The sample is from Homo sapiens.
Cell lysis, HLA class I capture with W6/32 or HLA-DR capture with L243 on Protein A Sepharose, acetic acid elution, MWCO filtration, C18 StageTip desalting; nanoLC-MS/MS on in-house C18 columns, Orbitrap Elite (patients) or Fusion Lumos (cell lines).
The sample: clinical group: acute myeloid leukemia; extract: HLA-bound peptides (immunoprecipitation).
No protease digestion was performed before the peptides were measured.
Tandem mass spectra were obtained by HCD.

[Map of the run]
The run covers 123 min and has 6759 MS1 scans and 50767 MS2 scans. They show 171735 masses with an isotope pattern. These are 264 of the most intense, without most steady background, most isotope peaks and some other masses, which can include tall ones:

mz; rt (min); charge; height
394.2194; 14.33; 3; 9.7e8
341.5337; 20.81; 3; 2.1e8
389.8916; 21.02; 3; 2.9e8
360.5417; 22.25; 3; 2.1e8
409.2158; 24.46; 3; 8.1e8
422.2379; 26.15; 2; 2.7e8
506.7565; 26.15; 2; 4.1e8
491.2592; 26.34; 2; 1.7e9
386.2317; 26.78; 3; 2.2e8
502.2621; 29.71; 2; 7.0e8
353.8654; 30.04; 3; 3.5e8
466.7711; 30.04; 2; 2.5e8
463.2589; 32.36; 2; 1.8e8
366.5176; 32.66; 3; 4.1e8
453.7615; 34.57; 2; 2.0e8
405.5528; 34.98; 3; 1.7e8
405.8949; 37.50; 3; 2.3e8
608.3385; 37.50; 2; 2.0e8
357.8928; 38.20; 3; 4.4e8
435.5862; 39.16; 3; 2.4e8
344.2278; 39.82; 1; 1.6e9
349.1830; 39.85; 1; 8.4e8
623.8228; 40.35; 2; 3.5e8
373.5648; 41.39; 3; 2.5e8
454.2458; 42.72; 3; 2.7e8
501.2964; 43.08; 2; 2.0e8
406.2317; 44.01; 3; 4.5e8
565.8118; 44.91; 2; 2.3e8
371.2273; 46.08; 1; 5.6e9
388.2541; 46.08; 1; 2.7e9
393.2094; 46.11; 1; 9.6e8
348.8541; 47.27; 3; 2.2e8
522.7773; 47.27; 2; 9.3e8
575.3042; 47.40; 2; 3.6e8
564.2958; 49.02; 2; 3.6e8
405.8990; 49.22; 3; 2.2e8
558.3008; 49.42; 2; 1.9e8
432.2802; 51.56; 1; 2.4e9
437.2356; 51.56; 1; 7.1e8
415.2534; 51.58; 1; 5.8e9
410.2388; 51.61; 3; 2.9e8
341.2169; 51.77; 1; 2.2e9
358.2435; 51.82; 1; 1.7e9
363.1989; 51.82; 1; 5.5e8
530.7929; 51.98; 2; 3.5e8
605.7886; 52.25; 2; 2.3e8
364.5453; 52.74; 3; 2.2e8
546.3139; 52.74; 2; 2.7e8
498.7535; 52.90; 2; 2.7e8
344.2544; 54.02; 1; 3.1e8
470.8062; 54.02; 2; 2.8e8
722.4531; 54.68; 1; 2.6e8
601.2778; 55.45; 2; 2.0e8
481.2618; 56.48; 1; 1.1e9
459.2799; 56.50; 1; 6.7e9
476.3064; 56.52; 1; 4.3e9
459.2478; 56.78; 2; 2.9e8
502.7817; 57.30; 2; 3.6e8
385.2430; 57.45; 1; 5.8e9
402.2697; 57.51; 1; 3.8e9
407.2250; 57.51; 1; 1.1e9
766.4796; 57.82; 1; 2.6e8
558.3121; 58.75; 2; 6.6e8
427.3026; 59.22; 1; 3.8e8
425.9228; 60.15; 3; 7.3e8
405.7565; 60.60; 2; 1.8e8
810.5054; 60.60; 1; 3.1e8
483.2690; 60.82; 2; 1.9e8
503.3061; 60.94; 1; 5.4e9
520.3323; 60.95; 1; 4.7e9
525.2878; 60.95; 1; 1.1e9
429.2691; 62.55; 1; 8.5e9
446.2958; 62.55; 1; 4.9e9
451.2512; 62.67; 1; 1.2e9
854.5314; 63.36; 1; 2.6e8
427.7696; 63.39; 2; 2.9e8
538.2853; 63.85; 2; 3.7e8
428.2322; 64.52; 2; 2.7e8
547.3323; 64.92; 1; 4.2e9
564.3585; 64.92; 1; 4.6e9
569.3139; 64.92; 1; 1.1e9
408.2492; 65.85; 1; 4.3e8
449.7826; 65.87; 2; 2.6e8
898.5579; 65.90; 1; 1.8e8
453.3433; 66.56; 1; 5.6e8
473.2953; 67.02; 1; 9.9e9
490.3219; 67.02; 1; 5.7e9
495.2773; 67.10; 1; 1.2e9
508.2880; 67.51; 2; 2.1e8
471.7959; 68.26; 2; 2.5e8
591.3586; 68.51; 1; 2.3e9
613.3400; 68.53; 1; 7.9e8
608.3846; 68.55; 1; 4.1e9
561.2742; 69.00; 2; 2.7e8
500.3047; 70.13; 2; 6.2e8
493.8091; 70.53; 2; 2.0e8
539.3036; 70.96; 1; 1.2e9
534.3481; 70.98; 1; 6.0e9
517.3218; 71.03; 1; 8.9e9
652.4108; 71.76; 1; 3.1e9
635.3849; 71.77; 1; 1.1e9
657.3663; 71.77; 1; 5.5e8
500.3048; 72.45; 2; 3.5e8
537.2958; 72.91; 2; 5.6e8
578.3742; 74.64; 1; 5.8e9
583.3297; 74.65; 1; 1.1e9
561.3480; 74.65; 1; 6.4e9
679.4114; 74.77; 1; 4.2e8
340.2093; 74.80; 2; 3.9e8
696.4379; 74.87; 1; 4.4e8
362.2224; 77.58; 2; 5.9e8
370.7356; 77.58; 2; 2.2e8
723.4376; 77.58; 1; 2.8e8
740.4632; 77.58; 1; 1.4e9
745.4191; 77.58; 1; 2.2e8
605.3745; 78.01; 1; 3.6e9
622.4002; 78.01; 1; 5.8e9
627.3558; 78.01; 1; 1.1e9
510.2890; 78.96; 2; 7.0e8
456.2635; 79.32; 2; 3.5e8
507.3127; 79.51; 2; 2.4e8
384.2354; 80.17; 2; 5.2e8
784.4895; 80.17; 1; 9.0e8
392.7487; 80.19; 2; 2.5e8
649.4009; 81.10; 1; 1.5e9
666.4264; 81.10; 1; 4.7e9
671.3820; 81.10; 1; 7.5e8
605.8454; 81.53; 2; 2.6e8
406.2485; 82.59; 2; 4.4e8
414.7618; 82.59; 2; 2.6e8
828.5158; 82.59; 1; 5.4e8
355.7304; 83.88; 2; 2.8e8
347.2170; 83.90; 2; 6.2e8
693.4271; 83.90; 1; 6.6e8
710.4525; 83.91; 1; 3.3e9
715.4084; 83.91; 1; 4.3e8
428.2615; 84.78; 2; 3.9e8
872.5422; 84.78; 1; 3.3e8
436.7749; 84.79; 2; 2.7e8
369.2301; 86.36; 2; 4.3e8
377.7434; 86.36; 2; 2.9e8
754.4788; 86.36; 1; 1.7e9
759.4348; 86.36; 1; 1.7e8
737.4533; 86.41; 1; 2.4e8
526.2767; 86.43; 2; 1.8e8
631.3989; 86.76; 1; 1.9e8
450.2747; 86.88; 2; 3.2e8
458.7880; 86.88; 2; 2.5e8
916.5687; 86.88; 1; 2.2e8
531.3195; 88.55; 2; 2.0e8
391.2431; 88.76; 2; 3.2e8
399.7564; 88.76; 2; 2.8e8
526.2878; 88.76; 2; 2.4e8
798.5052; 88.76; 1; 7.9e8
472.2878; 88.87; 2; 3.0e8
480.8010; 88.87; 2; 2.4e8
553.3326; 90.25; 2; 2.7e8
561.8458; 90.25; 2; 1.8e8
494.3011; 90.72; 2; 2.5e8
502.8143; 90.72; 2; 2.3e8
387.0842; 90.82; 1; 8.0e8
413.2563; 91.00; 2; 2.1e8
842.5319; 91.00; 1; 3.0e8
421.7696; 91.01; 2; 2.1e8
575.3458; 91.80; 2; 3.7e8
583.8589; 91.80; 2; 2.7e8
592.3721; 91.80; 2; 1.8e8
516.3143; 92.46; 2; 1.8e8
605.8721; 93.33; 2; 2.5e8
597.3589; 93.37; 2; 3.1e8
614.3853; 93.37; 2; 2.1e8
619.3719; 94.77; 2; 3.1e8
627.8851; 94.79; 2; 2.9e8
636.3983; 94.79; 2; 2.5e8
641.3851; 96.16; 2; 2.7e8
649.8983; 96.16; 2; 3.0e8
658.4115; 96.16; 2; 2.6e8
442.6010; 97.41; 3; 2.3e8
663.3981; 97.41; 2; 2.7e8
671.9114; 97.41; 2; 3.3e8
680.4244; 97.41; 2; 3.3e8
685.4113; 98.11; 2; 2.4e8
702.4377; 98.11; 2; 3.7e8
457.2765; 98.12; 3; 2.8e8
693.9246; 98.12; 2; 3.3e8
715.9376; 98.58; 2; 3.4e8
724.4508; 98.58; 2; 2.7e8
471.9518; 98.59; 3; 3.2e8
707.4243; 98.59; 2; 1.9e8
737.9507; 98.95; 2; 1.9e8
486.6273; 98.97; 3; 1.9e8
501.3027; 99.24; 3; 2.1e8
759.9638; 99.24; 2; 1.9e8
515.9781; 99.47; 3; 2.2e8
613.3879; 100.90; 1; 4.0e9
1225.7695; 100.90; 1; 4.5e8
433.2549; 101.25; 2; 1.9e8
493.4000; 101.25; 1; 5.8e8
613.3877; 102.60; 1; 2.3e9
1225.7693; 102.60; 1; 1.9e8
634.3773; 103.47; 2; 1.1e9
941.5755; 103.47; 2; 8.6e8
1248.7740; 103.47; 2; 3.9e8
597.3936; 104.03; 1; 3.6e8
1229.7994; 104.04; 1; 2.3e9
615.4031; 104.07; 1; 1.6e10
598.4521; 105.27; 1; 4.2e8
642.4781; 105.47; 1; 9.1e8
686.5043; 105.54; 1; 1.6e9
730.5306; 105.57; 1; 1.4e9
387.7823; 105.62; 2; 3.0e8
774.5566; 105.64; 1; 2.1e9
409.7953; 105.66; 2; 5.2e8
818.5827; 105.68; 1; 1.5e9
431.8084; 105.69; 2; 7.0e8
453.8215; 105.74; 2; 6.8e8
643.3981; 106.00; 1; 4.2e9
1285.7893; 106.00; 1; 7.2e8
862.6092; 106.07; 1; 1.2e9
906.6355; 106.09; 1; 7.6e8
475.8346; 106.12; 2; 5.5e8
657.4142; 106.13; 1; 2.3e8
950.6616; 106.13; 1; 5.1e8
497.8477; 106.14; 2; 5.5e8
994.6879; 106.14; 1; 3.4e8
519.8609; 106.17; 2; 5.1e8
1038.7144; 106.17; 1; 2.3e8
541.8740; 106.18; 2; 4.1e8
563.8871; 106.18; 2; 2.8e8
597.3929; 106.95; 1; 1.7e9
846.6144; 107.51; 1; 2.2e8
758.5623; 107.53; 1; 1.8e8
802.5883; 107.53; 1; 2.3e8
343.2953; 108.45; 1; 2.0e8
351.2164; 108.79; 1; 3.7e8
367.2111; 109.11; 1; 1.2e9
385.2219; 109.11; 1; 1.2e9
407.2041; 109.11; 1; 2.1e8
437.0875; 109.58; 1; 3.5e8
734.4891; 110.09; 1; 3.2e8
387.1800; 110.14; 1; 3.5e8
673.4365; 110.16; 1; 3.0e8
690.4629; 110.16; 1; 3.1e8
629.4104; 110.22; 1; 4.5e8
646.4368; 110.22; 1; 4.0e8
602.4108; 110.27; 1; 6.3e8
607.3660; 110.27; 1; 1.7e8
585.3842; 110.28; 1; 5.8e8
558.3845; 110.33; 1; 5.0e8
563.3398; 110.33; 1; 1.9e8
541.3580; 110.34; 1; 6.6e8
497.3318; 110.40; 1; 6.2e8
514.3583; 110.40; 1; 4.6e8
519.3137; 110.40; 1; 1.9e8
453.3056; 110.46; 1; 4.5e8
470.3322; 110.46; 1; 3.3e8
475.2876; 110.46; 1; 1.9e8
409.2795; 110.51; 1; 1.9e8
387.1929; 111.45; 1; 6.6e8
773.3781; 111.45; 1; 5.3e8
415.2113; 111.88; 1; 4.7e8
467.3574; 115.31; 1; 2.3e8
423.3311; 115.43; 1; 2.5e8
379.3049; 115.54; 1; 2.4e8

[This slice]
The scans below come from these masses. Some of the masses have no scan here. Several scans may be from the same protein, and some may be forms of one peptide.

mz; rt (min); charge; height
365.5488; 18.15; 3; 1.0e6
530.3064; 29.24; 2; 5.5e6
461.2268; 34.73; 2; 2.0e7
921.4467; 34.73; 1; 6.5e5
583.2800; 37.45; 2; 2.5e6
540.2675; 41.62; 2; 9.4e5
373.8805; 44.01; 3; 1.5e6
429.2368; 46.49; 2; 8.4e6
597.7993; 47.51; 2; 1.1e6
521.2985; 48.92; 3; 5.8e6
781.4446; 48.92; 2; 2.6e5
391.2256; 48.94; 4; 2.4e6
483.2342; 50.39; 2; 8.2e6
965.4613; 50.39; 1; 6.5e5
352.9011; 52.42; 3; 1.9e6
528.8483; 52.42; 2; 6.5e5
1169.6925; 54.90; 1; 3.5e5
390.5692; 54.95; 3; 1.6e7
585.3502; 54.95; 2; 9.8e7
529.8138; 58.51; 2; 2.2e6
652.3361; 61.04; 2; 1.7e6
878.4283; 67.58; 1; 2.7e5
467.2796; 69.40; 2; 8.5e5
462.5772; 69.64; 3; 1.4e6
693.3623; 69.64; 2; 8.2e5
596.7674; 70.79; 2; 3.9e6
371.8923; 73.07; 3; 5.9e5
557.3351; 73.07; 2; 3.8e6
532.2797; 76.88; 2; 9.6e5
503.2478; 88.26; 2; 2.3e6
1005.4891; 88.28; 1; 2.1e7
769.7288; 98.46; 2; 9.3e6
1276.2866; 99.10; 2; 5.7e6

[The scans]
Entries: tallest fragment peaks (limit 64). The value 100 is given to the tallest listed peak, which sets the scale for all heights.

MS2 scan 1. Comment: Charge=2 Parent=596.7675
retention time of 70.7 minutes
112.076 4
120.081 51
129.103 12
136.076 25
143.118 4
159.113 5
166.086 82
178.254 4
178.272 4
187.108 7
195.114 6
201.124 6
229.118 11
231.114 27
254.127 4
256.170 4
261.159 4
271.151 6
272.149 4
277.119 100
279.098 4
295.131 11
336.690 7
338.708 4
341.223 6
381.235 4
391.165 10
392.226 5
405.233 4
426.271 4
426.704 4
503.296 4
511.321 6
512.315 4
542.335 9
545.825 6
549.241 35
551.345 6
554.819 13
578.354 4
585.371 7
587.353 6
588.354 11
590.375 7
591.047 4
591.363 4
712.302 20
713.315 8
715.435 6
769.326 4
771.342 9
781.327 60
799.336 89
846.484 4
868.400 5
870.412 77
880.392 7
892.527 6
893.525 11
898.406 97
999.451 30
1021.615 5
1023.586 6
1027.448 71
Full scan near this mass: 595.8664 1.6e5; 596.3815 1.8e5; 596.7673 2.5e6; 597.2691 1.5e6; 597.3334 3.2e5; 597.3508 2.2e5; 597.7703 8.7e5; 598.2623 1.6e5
Call: NRYDYSVEF
Match probability: 0.99
Not ruled out: none close
Annotation: y2-H2O = 277.119; b7 = 898.406; b6 = 799.336; y1 = 166.086; a7 = 870.412; b8 = 1027.448; b6-H2O = 781.327; immonium F = 120.081; b4 = 549.241; a8 = 999.451; immonium Y = 136.076; b5 = 712.302; internal VE = 229.118; y2 = 295.131; b6-H2O++ = 391.165; a6 = 771.342; b7-H2O = 880.392; internal SV = 187.108; b2 = 271.151; internal VE-CO = 201.124; internal SV-CO = 159.113; b2-NH3 = 254.127; internal YD = 279.098

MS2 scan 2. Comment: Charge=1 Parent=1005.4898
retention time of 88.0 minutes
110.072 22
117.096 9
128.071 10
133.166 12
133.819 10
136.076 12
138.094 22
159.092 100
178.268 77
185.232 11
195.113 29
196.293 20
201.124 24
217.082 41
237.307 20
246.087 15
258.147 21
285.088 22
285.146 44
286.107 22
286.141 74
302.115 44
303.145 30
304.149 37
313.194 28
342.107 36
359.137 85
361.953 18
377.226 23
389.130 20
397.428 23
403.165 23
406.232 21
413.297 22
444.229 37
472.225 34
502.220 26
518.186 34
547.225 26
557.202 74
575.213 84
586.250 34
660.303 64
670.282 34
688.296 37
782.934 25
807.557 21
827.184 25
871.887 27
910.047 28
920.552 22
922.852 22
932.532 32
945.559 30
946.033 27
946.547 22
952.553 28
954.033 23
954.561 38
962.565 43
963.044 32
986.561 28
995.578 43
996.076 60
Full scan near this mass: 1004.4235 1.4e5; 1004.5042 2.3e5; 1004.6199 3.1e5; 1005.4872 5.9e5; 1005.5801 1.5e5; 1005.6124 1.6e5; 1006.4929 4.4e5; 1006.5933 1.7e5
Call: SEWDGIVTV
Match probability: 0.90
Not ruled out: none close
Annotation: immonium W = 159.092; internal WDG = 359.137; b5 = 575.213; b5-H2O = 557.202; internal DGI = 286.141; a6 = 660.303; b2 = 217.082; b6 = 688.296; b6-H2O = 670.282; b4 = 518.186; internal WDGI = 472.225; y2-H2O = 201.124; b3 = 403.165

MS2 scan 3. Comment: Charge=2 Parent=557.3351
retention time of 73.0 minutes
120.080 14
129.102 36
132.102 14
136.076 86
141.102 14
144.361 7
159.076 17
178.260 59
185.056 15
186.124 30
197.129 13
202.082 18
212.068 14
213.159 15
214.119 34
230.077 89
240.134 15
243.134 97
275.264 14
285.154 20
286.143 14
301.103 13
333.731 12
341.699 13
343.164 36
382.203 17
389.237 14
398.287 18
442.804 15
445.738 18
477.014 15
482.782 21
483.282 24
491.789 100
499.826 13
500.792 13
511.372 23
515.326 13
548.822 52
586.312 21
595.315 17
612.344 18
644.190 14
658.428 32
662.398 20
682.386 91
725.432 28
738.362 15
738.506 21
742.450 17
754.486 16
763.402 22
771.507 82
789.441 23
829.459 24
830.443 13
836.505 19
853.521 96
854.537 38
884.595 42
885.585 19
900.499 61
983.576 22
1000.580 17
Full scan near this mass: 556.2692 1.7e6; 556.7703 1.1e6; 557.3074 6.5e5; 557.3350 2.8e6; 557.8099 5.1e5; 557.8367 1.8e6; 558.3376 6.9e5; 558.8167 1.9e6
Call: DNLLRLKEL
Match probability: 0.99
Not ruled out: none close
Annotation: b8++ = 491.789; y2-H2O = 243.134; b7 = 853.521; b2 = 230.077; y6 = 771.507; parent-NH3++ = 548.822; y7 = 884.595; b3 = 343.164; y5 = 658.428; b6 = 725.432; b8-NH3++ = 483.282; internal LRLK = 511.372; b8-H2O++ = 482.782; b7-NH3 = 836.505; a2 = 202.082; internal RLK = 398.287; b5 = 612.344; b5-NH3 = 595.315; y6-NH3 = 754.486; y7++ = 442.804; b2-H2O = 212.068; y1 = 132.102; y3 = 389.237; y8++ = 499.826

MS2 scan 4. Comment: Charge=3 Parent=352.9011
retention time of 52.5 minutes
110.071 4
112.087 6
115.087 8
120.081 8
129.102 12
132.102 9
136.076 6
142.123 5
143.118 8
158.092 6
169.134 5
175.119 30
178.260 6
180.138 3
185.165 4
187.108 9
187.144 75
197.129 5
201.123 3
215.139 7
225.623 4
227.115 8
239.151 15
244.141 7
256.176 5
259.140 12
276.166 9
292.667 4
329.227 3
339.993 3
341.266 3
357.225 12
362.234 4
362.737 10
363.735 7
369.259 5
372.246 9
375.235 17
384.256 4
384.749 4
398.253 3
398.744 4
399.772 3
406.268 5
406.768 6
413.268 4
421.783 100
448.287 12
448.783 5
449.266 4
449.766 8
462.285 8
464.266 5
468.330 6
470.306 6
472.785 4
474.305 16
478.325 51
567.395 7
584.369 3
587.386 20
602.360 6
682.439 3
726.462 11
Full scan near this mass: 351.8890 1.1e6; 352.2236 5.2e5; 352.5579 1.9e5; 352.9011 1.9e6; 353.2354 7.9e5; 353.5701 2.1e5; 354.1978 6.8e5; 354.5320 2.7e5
Call: TLVRIVVTR
Match probability: 0.99
Not ruled out: none close
Annotation: y7++ = 421.783; a2 = 187.144; y8++ = 478.325; y1 = 175.119; y5 = 587.386; y3 = 375.235; y4 = 474.305; y2-NH3 = 259.140; y3-H2O = 357.225; y6-NH3 = 726.462; y2 = 276.166; y6++ = 372.246; y6-NH3++ = 363.735; b2 = 215.139; y1-NH3 = 158.092; b4 = 470.306; internal VRIV = 468.330; immonium R-NH3 = 112.087; b2-H2O = 197.129; internal VR = 256.176; internal LVR = 369.259; y7-NH3++ = 413.268; internal VT = 201.123

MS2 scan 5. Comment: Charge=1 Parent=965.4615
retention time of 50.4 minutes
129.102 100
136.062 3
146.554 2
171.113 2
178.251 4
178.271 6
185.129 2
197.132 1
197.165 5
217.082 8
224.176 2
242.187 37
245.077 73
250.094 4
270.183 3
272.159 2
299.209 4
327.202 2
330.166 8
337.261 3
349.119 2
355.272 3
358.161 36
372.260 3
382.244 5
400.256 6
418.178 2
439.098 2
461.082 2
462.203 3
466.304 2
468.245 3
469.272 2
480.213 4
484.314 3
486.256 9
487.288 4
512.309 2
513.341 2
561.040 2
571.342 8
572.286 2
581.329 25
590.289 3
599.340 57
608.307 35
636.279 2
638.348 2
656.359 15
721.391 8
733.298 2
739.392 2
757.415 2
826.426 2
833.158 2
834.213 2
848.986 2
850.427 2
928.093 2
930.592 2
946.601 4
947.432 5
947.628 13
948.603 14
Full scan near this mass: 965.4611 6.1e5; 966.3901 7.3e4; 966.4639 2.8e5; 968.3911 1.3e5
Call: DEIKIGTSC
Match probability: 0.99
Not ruled out: none close
Annotation: b2 = 245.077; b5 = 599.340; internal IK = 242.187; b3 = 358.161; y6 = 608.307; b5-H2O = 581.329; b6 = 656.359; b4 = 486.256; y7 = 721.391; a2 = 217.082; a3 = 330.166; a5 = 571.342; internal KIGT = 400.256; y5 = 480.213; internal KIG = 299.209; internal IKI = 355.272; y5-H2O = 462.203; internal EIKI = 484.314; b4-H2O = 468.245; internal IGT = 272.159; y4-H2O = 349.119; b7-H2O = 739.392; b7 = 757.415; y8 = 850.427; b6-H2O = 638.348; internal IG = 171.113; b8-H2O = 826.426

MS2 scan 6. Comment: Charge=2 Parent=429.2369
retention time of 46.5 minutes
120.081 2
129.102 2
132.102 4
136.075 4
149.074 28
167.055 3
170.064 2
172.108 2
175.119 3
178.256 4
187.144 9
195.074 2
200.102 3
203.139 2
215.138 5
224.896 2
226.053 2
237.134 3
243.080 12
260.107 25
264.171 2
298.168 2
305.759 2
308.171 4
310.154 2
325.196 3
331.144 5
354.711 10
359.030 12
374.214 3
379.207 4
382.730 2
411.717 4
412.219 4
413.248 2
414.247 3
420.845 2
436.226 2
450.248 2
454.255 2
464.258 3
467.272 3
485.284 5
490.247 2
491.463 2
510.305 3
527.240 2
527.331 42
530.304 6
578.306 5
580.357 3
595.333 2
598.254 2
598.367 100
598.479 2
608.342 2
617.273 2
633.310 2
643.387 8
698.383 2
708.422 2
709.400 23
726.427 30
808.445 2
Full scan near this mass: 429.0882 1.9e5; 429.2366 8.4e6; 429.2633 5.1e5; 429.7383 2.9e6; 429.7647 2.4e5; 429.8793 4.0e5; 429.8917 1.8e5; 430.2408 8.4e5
Call: MQAPRAAL
Match probability: 0.99
Not ruled out: none close
Annotation: y6 = 598.367; y5 = 527.331; y7 = 726.427; b2 = 260.107; y7-NH3 = 709.400; b2-NH3 = 243.080; b3 = 331.144; y1 = 132.102; internal APR = 325.196; y5-NH3 = 510.305; internal QA = 200.102; y5++ = 264.171; internal QA-CO = 172.108; y2 = 203.139; y4-NH3 = 413.248

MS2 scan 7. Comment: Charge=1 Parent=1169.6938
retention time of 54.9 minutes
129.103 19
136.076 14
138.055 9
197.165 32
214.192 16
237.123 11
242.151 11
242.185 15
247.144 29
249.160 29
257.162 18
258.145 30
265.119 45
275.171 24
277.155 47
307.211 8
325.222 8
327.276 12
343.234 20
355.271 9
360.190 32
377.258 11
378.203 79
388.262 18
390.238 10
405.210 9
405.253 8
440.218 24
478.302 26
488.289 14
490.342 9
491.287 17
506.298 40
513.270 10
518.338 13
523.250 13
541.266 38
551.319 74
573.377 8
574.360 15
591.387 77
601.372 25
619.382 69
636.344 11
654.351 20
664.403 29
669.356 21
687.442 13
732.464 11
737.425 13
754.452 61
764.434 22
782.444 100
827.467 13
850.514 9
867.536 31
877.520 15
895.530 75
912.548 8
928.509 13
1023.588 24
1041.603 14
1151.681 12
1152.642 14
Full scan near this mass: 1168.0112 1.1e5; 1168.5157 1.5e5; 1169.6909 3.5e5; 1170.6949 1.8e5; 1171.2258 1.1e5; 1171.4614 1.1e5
Call: ILTYKYLQK
Match probability: 0.95
Not ruled out: none close
Annotation: b6 = 782.444; internal LTY = 378.203; a5 = 591.387; b7 = 895.530; y4 = 551.319; b5 = 619.382; a6 = 754.452; internal LTYK = 506.298; internal LTY-H2O = 360.190; a7 = 867.536; b5-H2O = 601.372; b8 = 1023.588; y2 = 275.171; b6-H2O = 764.434; y1-H2O = 129.103; y2-H2O = 257.162; b4 = 491.287; b7-H2O = 877.520; immonium Y = 136.076; parent-H2O = 1151.681

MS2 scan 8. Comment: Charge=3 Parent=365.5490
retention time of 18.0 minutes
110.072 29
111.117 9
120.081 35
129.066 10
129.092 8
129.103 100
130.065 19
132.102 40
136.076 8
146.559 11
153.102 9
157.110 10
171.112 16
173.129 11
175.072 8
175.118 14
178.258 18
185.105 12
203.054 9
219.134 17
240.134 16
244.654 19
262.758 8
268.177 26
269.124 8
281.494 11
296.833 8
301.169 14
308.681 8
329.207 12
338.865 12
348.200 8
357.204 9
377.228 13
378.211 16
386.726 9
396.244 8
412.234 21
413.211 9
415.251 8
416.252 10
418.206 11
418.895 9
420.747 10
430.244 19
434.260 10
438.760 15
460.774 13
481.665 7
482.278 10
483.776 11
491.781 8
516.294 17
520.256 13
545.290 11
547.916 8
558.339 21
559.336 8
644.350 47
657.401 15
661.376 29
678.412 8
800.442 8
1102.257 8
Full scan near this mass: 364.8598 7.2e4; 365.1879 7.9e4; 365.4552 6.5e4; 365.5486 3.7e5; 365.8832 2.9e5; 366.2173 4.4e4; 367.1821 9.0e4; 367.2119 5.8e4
Call: KRFTQKSSL
Match probability: 0.98
Not ruled out: none close
Annotation: b5-NH3 = 644.350; y1 = 132.102; immonium F = 120.081; b5 = 661.376; b2-NH3 = 268.177; b7-NH3++ = 430.244; y2 = 219.134; b4-NH3 = 516.294; b7++ = 438.760; y5-NH3 = 545.290; y8++ = 483.776; y4-H2O = 416.252; y4 = 434.260; b8++ = 482.278; b6-NH3++ = 386.726; b3-NH3 = 415.251

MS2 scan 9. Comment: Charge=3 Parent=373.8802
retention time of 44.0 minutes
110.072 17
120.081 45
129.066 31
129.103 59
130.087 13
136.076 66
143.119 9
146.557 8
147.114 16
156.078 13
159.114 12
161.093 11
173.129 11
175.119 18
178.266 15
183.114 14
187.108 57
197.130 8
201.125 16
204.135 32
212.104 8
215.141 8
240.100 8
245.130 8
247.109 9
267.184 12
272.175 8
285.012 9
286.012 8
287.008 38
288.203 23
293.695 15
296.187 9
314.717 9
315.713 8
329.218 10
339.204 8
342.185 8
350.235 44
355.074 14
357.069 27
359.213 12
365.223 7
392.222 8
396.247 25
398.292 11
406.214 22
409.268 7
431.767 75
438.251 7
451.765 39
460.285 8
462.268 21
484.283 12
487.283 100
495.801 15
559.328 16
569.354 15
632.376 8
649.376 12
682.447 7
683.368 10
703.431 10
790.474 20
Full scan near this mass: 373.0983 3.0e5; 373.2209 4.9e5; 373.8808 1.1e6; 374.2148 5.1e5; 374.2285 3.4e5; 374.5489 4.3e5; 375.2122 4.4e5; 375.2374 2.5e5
Call: not identified

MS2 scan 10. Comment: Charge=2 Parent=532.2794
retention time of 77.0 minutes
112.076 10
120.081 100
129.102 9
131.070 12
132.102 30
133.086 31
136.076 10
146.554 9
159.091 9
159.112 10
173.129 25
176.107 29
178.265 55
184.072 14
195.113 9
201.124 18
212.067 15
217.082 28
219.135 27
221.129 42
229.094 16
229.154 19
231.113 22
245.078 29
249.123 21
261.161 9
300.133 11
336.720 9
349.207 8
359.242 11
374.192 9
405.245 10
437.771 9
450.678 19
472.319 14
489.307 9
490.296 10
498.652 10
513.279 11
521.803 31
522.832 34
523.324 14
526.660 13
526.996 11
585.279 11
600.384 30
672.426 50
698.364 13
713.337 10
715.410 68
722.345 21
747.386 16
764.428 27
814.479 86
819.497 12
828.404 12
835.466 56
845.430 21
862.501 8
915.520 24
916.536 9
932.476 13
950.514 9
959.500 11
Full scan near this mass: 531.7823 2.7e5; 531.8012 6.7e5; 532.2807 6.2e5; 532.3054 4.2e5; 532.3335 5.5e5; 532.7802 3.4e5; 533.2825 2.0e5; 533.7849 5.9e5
Call: NNAERIFSL
Match probability: 0.99
Not ruled out: none close
Annotation: immonium F = 120.081; y7 = 835.466; y1 = 132.102; y6 = 764.428; y2 = 219.135; b7 = 845.430; y2-H2O = 201.124; b2 = 229.094; b2-NH3 = 212.067; b6 = 698.364; b8 = 932.476; b7-NH3 = 828.404; b5 = 585.279; b3 = 300.133

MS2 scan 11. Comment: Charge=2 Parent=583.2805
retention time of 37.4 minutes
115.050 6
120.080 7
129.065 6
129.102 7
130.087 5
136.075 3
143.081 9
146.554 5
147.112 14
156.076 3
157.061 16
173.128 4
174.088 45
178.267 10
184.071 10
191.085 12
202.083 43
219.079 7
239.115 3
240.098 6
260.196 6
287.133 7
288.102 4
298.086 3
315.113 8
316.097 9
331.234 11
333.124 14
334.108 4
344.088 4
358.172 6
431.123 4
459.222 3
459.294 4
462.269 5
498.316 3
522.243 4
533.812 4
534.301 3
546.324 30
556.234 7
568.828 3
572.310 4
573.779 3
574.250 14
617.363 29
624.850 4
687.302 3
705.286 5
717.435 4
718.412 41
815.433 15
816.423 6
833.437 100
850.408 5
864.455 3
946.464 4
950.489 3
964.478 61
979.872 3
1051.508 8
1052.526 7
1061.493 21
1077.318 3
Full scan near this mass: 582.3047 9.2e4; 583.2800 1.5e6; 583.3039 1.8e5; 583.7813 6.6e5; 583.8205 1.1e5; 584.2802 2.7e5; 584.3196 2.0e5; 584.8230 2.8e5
Call: NSMDTASQAIK
Match probability: 0.99
Not ruled out: none close
Annotation: y8 = 833.437; y9 = 964.478; a2 = 174.088; b2 = 202.083; y7 = 718.412; y5 = 546.324; y6 = 617.363; y8-H2O = 815.433; b3 = 333.124; y1 = 147.112; internal SM-CO = 191.085; y3 = 331.234; b2-H2O = 184.071; b3-NH3 = 316.097; y10 = 1051.508; b3-H2O = 315.113; y1-H2O = 129.102; internal ASQ = 287.133; internal SM = 219.079; internal ASQA = 358.172; y2 = 260.196; y1-NH3 = 130.087; y4 = 459.294; y9-H2O = 946.464; b4-NH3 = 431.123; internal SMD = 334.108

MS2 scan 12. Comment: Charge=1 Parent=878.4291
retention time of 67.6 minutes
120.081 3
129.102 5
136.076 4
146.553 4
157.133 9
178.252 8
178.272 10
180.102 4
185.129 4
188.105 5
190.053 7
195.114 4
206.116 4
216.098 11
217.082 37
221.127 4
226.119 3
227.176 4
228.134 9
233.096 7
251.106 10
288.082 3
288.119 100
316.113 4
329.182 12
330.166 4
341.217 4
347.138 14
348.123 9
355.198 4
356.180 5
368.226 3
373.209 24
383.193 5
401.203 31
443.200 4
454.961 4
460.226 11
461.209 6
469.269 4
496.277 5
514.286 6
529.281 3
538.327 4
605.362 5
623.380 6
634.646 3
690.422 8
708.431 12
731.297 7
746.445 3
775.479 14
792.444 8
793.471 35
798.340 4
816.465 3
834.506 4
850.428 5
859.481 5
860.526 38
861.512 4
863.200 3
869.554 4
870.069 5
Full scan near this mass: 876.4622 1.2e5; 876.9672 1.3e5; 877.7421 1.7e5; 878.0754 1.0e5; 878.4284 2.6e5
Call: SEAILNTM
Match probability: 0.90
Not ruled out: none close
Annotation: b3 = 288.119; b2 = 217.082; b4 = 401.203; a4 = 373.209; y3-H2O = 347.138; internal LNT = 329.182; y4-H2O = 460.226; y2 = 251.106; y2-H2O = 233.096; b5 = 514.286; y4-NH3 = 461.209; b4-H2O = 383.193; b5-H2O = 496.277; internal ILN = 341.217

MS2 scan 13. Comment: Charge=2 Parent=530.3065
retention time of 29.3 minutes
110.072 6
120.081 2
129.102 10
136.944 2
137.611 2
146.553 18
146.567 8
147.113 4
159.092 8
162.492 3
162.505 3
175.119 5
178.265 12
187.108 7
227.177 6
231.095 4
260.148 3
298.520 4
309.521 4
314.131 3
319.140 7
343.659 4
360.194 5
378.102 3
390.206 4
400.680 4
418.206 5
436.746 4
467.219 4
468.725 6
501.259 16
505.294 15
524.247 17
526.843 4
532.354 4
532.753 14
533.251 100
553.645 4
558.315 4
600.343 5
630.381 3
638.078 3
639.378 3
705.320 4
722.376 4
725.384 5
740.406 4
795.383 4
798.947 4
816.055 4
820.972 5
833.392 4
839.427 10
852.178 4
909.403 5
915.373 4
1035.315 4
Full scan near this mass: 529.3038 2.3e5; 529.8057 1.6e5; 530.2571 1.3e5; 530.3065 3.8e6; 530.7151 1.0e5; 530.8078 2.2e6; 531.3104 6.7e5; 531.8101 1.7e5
Call: unidentified

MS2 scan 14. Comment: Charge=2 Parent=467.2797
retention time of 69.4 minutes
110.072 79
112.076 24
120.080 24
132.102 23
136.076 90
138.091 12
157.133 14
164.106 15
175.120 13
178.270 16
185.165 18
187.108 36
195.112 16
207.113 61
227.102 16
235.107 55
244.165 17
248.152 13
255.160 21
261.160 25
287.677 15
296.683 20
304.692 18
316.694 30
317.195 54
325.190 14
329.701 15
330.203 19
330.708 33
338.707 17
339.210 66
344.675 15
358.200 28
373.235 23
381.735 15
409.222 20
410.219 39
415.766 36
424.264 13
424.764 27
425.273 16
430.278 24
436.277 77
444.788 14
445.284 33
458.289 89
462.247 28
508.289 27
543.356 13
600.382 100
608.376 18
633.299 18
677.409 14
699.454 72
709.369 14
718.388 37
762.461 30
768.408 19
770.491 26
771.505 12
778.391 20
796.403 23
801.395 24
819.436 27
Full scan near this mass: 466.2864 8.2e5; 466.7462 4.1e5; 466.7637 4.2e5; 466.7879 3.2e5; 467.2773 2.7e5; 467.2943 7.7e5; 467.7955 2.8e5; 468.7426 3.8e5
Call: YAVGLAALR
Match probability: 0.99
Not ruled out: none close
Annotation: y6 = 600.382; immonium Y = 136.076; y7 = 699.454; a2 = 207.113; b2 = 235.107; y8 = 770.491; y4 = 430.278; y1 = 175.120; y5 = 543.356

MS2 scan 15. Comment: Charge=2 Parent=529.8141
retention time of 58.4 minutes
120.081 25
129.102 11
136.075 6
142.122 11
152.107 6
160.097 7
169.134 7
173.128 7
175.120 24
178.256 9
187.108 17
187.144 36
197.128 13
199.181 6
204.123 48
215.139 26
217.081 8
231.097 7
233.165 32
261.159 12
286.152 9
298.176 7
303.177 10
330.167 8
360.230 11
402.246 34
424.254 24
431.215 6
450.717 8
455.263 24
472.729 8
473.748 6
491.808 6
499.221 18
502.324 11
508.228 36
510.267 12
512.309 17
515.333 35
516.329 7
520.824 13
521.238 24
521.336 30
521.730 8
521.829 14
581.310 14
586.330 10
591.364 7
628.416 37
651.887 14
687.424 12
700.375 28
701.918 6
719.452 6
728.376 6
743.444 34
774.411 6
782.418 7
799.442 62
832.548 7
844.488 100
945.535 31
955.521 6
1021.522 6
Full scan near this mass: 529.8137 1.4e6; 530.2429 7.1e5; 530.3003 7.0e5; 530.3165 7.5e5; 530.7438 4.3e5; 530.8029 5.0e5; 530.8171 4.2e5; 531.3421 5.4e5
Call: LTTDLIVQR
Match probability: 0.99
Not ruled out: none close
Annotation: y7 = 844.488; y5 = 628.416; a2 = 187.144; y4 = 515.333; y3 = 402.246; y6 = 743.444; y8 = 945.535; b2 = 215.139; y1 = 175.120; b2-H2O = 197.128; y2 = 303.177; y2-NH3 = 286.152; internal TDL = 330.167; b3-H2O = 298.176; b4 = 431.215
Probably co-isolated: FIVNTNVPR, charge 2, m/z 530.30; its peaks: b2 = 261.159; b3 = 360.230; y5 = 586.330; y6 = 700.375; y7 = 799.442

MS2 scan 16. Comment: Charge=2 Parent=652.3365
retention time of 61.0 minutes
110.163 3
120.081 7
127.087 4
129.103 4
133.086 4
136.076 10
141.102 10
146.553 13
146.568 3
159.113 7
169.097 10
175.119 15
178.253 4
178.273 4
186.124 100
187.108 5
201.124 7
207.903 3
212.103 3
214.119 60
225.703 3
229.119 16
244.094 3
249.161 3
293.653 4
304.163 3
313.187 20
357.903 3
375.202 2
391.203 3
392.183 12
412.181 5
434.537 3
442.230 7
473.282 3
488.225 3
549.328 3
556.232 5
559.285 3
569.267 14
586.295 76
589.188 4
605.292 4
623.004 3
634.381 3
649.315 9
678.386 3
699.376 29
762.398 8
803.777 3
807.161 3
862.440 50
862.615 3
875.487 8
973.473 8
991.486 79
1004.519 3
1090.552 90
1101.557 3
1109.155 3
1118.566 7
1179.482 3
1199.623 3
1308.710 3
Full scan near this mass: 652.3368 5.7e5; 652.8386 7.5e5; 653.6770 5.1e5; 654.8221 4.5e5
Call: NVVEYIPNAER
Match probability: 0.99
Not ruled out: none close
Annotation: a2 = 186.124; y9 = 1090.552; y8 = 991.486; y5 = 586.295; b2 = 214.119; y7 = 862.440; y6 = 699.376; b3 = 313.187; internal VE = 229.119; y1 = 175.119; y5-NH3 = 569.267; internal VEY = 392.183; immonium Y = 136.076; y8-H2O = 973.473; internal VE-CO = 201.124; b4 = 442.230; internal PNAE = 412.181; b5 = 605.292; y5++ = 293.653; y2 = 304.163; internal PN = 212.103; y3 = 375.202

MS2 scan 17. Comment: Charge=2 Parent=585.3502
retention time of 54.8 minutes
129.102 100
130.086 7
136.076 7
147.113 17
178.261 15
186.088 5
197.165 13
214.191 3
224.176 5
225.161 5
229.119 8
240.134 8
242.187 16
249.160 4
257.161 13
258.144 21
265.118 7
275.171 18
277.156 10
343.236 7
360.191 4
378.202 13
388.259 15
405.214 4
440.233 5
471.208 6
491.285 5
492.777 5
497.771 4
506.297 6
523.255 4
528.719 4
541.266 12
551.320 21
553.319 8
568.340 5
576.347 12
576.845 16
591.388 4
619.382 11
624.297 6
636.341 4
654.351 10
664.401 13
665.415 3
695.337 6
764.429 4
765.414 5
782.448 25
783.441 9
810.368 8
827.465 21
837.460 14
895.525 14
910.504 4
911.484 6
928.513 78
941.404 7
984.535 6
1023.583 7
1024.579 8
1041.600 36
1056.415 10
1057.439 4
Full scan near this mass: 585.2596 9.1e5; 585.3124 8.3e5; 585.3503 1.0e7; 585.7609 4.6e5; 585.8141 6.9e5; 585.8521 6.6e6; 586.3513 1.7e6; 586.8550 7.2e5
Same neutral mass as scan 7, at another charge and at about the same time. Shared peaks include that scan's b4, b5, b6, b7, b8, y2 and y4.
Call: ILTYKYLQK
Match probability: 0.98
Not ruled out: none close
Annotation: y1-H2O = 129.102; b6 = 782.448; y2-NH3 = 258.144; y4 = 551.320; y2 = 275.171; y1 = 147.113; parent-NH3++ = 576.845; y3 = 388.259; b7 = 895.525; y2-H2O = 257.161; internal LTY = 378.202; parent-H2O++ = 576.347; b5 = 619.382; b8 M+1 = 1024.579; y1-NH3 = 130.086; b8 = 1023.583; immonium Y = 136.076; internal LTYK = 506.297; b4 = 491.285; b6-NH3 = 765.414; b6-H2O = 764.429; internal YLQ = 405.214; a5 = 591.388; internal LTY-H2O = 360.191

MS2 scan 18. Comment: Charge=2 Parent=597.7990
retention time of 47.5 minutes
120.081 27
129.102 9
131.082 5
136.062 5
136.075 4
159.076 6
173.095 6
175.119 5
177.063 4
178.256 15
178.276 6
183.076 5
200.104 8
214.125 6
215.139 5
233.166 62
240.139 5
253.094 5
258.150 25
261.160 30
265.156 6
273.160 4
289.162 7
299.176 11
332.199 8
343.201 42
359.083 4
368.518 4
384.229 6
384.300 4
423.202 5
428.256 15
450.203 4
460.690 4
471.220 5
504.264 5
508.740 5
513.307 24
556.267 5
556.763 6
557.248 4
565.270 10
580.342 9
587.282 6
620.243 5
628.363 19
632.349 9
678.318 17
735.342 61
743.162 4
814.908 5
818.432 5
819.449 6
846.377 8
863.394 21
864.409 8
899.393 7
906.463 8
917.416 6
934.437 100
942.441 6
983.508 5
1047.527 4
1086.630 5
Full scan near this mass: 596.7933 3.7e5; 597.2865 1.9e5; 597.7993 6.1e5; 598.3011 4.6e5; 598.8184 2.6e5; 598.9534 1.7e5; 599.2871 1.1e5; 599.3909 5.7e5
Call: FIAQGPYENR
Match probability: 0.99
Not ruled out: none close
Annotation: y8 = 934.437; a2 = 233.166; y6 = 735.342; b2 = 261.160; immonium F = 120.081; y7 = 863.394; y5 = 678.318; b3 = 332.199; internal AQ = 200.104; y7-NH3 = 846.377; y2 = 289.162; y8-NH3 = 917.416; y7-H2O++ = 423.202; y1 = 175.119; immonium Y = 136.075; y9 = 1047.527

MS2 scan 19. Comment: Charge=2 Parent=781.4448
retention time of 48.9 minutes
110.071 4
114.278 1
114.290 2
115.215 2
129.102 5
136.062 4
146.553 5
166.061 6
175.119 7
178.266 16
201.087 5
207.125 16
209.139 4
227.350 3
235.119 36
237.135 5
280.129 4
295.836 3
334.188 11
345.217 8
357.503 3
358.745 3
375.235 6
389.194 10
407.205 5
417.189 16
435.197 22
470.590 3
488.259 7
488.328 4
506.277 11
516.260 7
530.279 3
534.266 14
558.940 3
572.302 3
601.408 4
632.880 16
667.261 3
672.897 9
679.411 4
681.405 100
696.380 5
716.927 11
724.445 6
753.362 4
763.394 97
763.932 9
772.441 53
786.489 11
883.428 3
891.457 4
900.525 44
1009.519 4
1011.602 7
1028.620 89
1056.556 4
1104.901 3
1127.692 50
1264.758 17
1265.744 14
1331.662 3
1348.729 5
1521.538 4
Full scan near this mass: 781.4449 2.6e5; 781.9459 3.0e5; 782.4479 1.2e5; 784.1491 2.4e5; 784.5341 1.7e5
Call: EAPHVKNNAIISLR
Match probability: 0.99
Not ruled out: none close
Annotation: y12++ = 681.405; y9 = 1028.620; parent-H2O++ = 772.441; y10 = 1127.692; y8 = 900.525; internal PH = 235.119; b4 = 435.197; y11 = 1264.758; b4-H2O = 417.189; internal PH-CO = 207.125; y11++ = 632.880; b5 = 534.266; y13++ = 716.927; y7 = 786.489; internal PHV = 334.188; y12-NH3++ = 672.897; b5-H2O = 516.260; y9-NH3 = 1011.602; y1 = 175.119; y3 = 375.235; internal HV = 237.135; a4 = 407.205; b2 = 201.087; internal HV-CO = 209.139; y4 = 488.328; immonium H = 110.071; y5 = 601.408; b10-H2O = 1056.556; b3-H2O = 280.129

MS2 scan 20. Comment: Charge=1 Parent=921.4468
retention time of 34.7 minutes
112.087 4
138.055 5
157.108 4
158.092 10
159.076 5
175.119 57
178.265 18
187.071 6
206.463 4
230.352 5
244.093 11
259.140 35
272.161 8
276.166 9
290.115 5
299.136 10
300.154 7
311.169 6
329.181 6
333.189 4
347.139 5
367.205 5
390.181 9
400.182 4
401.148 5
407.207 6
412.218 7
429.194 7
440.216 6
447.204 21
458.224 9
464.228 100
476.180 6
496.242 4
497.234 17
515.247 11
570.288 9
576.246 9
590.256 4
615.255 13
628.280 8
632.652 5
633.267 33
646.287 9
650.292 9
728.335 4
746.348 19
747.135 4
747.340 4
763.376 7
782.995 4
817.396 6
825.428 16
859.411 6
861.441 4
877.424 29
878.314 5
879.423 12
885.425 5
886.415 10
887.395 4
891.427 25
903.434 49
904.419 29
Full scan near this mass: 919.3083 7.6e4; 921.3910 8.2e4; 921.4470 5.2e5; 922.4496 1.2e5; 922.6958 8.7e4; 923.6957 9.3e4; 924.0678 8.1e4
Call: SAIGEGMTR
Match probability: 0.99
Not ruled out: none close
Annotation: y4 = 464.228; y1 = 175.119; parent-H2O = 903.434; y6-NH3 = 633.267; parent-NH3 = 904.419; y4-NH3 = 447.204; y7-NH3 = 746.348; b6-H2O = 497.234; b6 = 515.247; internal GEG = 244.093; y5-NH3 = 576.246; b5 = 458.224; b7 = 646.287; y6 = 650.292; y2 = 276.166; b7-H2O = 628.280; b3 = 272.161; y7 = 763.376; internal IGE = 300.154; b4 = 329.181; y3 = 407.207; b5-H2O = 440.216; b4-H2O = 311.169; internal GE = 187.071; b2 = 159.076; internal GMT = 290.115; immonium R-NH3 = 112.087; y1-H2O = 157.108; b8 = 747.340

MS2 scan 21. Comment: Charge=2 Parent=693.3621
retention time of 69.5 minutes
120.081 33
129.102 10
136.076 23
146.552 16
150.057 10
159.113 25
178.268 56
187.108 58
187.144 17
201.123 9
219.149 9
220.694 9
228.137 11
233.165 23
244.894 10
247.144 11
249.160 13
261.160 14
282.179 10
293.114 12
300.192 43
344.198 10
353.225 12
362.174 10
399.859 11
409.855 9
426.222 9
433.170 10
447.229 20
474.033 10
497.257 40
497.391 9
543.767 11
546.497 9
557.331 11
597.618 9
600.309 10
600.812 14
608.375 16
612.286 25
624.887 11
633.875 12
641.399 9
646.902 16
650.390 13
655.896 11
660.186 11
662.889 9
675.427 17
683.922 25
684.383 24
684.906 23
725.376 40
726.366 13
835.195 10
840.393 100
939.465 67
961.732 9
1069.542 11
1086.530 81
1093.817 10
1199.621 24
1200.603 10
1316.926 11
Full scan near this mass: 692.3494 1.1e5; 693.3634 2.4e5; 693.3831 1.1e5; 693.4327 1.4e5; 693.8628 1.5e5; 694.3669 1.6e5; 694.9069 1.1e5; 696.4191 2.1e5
Call: SVIFVDLDAHNR
Match probability: 0.99
Not ruled out: none close
Annotation: y7 = 840.393; y9 = 1086.530; y8 = 939.465; b2 = 187.108; b3 = 300.192; y4 = 497.257; y6 = 725.376; immonium F = 120.081; a2 = 159.113; y5 = 612.286; y10 = 1199.621; internal IF-CO = 233.165; internal IF = 261.160; y10++ M+1 = 600.812; y9++ = 543.767; internal FV = 247.144; b3-H2O = 282.179; internal FVD = 362.174; y10++ = 600.309; internal FV-CO = 219.149; y3 = 426.222

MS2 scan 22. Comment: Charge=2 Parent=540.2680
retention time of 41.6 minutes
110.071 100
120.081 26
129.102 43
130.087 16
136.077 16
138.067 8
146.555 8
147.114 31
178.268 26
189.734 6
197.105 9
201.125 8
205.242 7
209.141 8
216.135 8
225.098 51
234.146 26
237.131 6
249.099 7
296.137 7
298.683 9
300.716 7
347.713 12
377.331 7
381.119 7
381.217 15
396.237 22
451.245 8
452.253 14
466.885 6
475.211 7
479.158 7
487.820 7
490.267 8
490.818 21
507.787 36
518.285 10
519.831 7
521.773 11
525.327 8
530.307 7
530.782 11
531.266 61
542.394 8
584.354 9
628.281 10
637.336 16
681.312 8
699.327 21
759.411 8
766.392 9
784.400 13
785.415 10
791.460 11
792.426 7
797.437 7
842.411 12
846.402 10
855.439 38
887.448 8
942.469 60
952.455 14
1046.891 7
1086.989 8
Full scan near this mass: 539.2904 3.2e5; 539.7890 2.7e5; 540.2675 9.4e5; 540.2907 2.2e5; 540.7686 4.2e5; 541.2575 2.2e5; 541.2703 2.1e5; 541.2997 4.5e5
Call: HSAFGQAFSK
Match probability: 0.99
Not ruled out: none close
Annotation: immonium H = 110.071; parent-H2O++ = 531.266; y9 = 942.469; b2 = 225.098; y1-H2O = 129.102; y8 = 855.439; y1 = 147.114; immonium F = 120.081; y2 = 234.146; b7 = 699.327; y6 = 637.336; y1-NH3 = 130.087; y3 = 381.217; y4 = 452.253; y7 = 784.400; b6 = 628.281; b8 = 846.402; y7-H2O = 766.392; a2 = 197.105; y2-H2O = 216.135; b7-H2O = 681.312; b3 = 296.137

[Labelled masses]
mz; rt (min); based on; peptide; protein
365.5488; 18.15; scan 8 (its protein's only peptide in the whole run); KRFTQKSSL; ZBTB45 (or a close relative) (rests on one peptide)
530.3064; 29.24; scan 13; no label; -
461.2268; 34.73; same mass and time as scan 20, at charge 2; SAIGEGMTR; ATP6V1B2 (or a close relative)
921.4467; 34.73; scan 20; SAIGEGMTR; ATP6V1B2 (or a close relative)
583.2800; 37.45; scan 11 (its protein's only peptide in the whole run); NSMDTASQAIK; SIKE1 (rests on one peptide)
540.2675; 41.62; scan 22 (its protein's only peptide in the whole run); HSAFGQAFSK; TTI2 (rests on one peptide)
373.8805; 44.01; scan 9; no label; -
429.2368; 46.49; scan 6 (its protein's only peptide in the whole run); MQAPRAAL; TMEM154 (rests on one peptide)
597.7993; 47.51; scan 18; FIAQGPYENR; ATP6V1B2
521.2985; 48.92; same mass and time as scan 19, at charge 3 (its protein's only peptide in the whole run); EAPHVKNNAIISLR; SLC39A10 (rests on one peptide)
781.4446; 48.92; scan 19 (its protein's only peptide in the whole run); EAPHVKNNAIISLR; SLC39A10 (rests on one peptide)
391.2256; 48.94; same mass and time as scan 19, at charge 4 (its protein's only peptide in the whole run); EAPHVKNNAIISLR; SLC39A10 (rests on one peptide)
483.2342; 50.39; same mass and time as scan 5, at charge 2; DEIKIGTSC; CHORDC1
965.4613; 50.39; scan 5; DEIKIGTSC; CHORDC1
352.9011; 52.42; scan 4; TLVRIVVTR; ANXA7
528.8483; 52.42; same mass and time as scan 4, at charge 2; TLVRIVVTR; ANXA7
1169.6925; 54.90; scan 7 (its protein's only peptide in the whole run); ILTYKYLQK; KIT (rests on one peptide)
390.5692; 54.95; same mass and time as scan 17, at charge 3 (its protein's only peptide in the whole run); ILTYKYLQK; KIT (rests on one peptide)
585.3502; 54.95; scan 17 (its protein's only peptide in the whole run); ILTYKYLQK; KIT (rests on one peptide)
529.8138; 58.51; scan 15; LTTDLIVQR; PCYT2
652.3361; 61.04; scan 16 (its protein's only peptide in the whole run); NVVEYIPNAER; ZNF507 (rests on one peptide)
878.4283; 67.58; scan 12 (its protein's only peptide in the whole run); SEAILNTM; PINK1 (rests on one peptide)
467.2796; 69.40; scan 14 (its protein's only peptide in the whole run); YAVGLAALR; TMEM160 (rests on one peptide)
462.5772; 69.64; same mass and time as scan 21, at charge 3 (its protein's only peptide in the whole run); SVIFVDLDAHNR; PHKB (rests on one peptide)
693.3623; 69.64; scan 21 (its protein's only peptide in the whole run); SVIFVDLDAHNR; PHKB (rests on one peptide)
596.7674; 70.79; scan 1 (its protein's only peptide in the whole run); NRYDYSVEF; HENMT1 (rests on one peptide)
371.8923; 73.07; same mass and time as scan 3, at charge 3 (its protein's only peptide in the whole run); DNLLRLKEL; DMAC2 (rests on one peptide)
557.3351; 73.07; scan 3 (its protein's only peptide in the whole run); DNLLRLKEL; DMAC2 (rests on one peptide)
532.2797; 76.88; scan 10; NNAERIFSL; PTCD3
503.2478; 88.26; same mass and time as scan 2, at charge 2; SEWDGIVTV; SPHK2
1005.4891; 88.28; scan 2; SEWDGIVTV; SPHK2
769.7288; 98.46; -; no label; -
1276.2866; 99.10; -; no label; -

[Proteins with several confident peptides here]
- Scans 18 and 20: 2 peptides of V-type proton ATPase subunit B, brain isoform (ATP6V1B2, P21281). These scans cover residues 404-412 and 462-471 of its 511 residues. 1 of the peptides could also come from a close relative.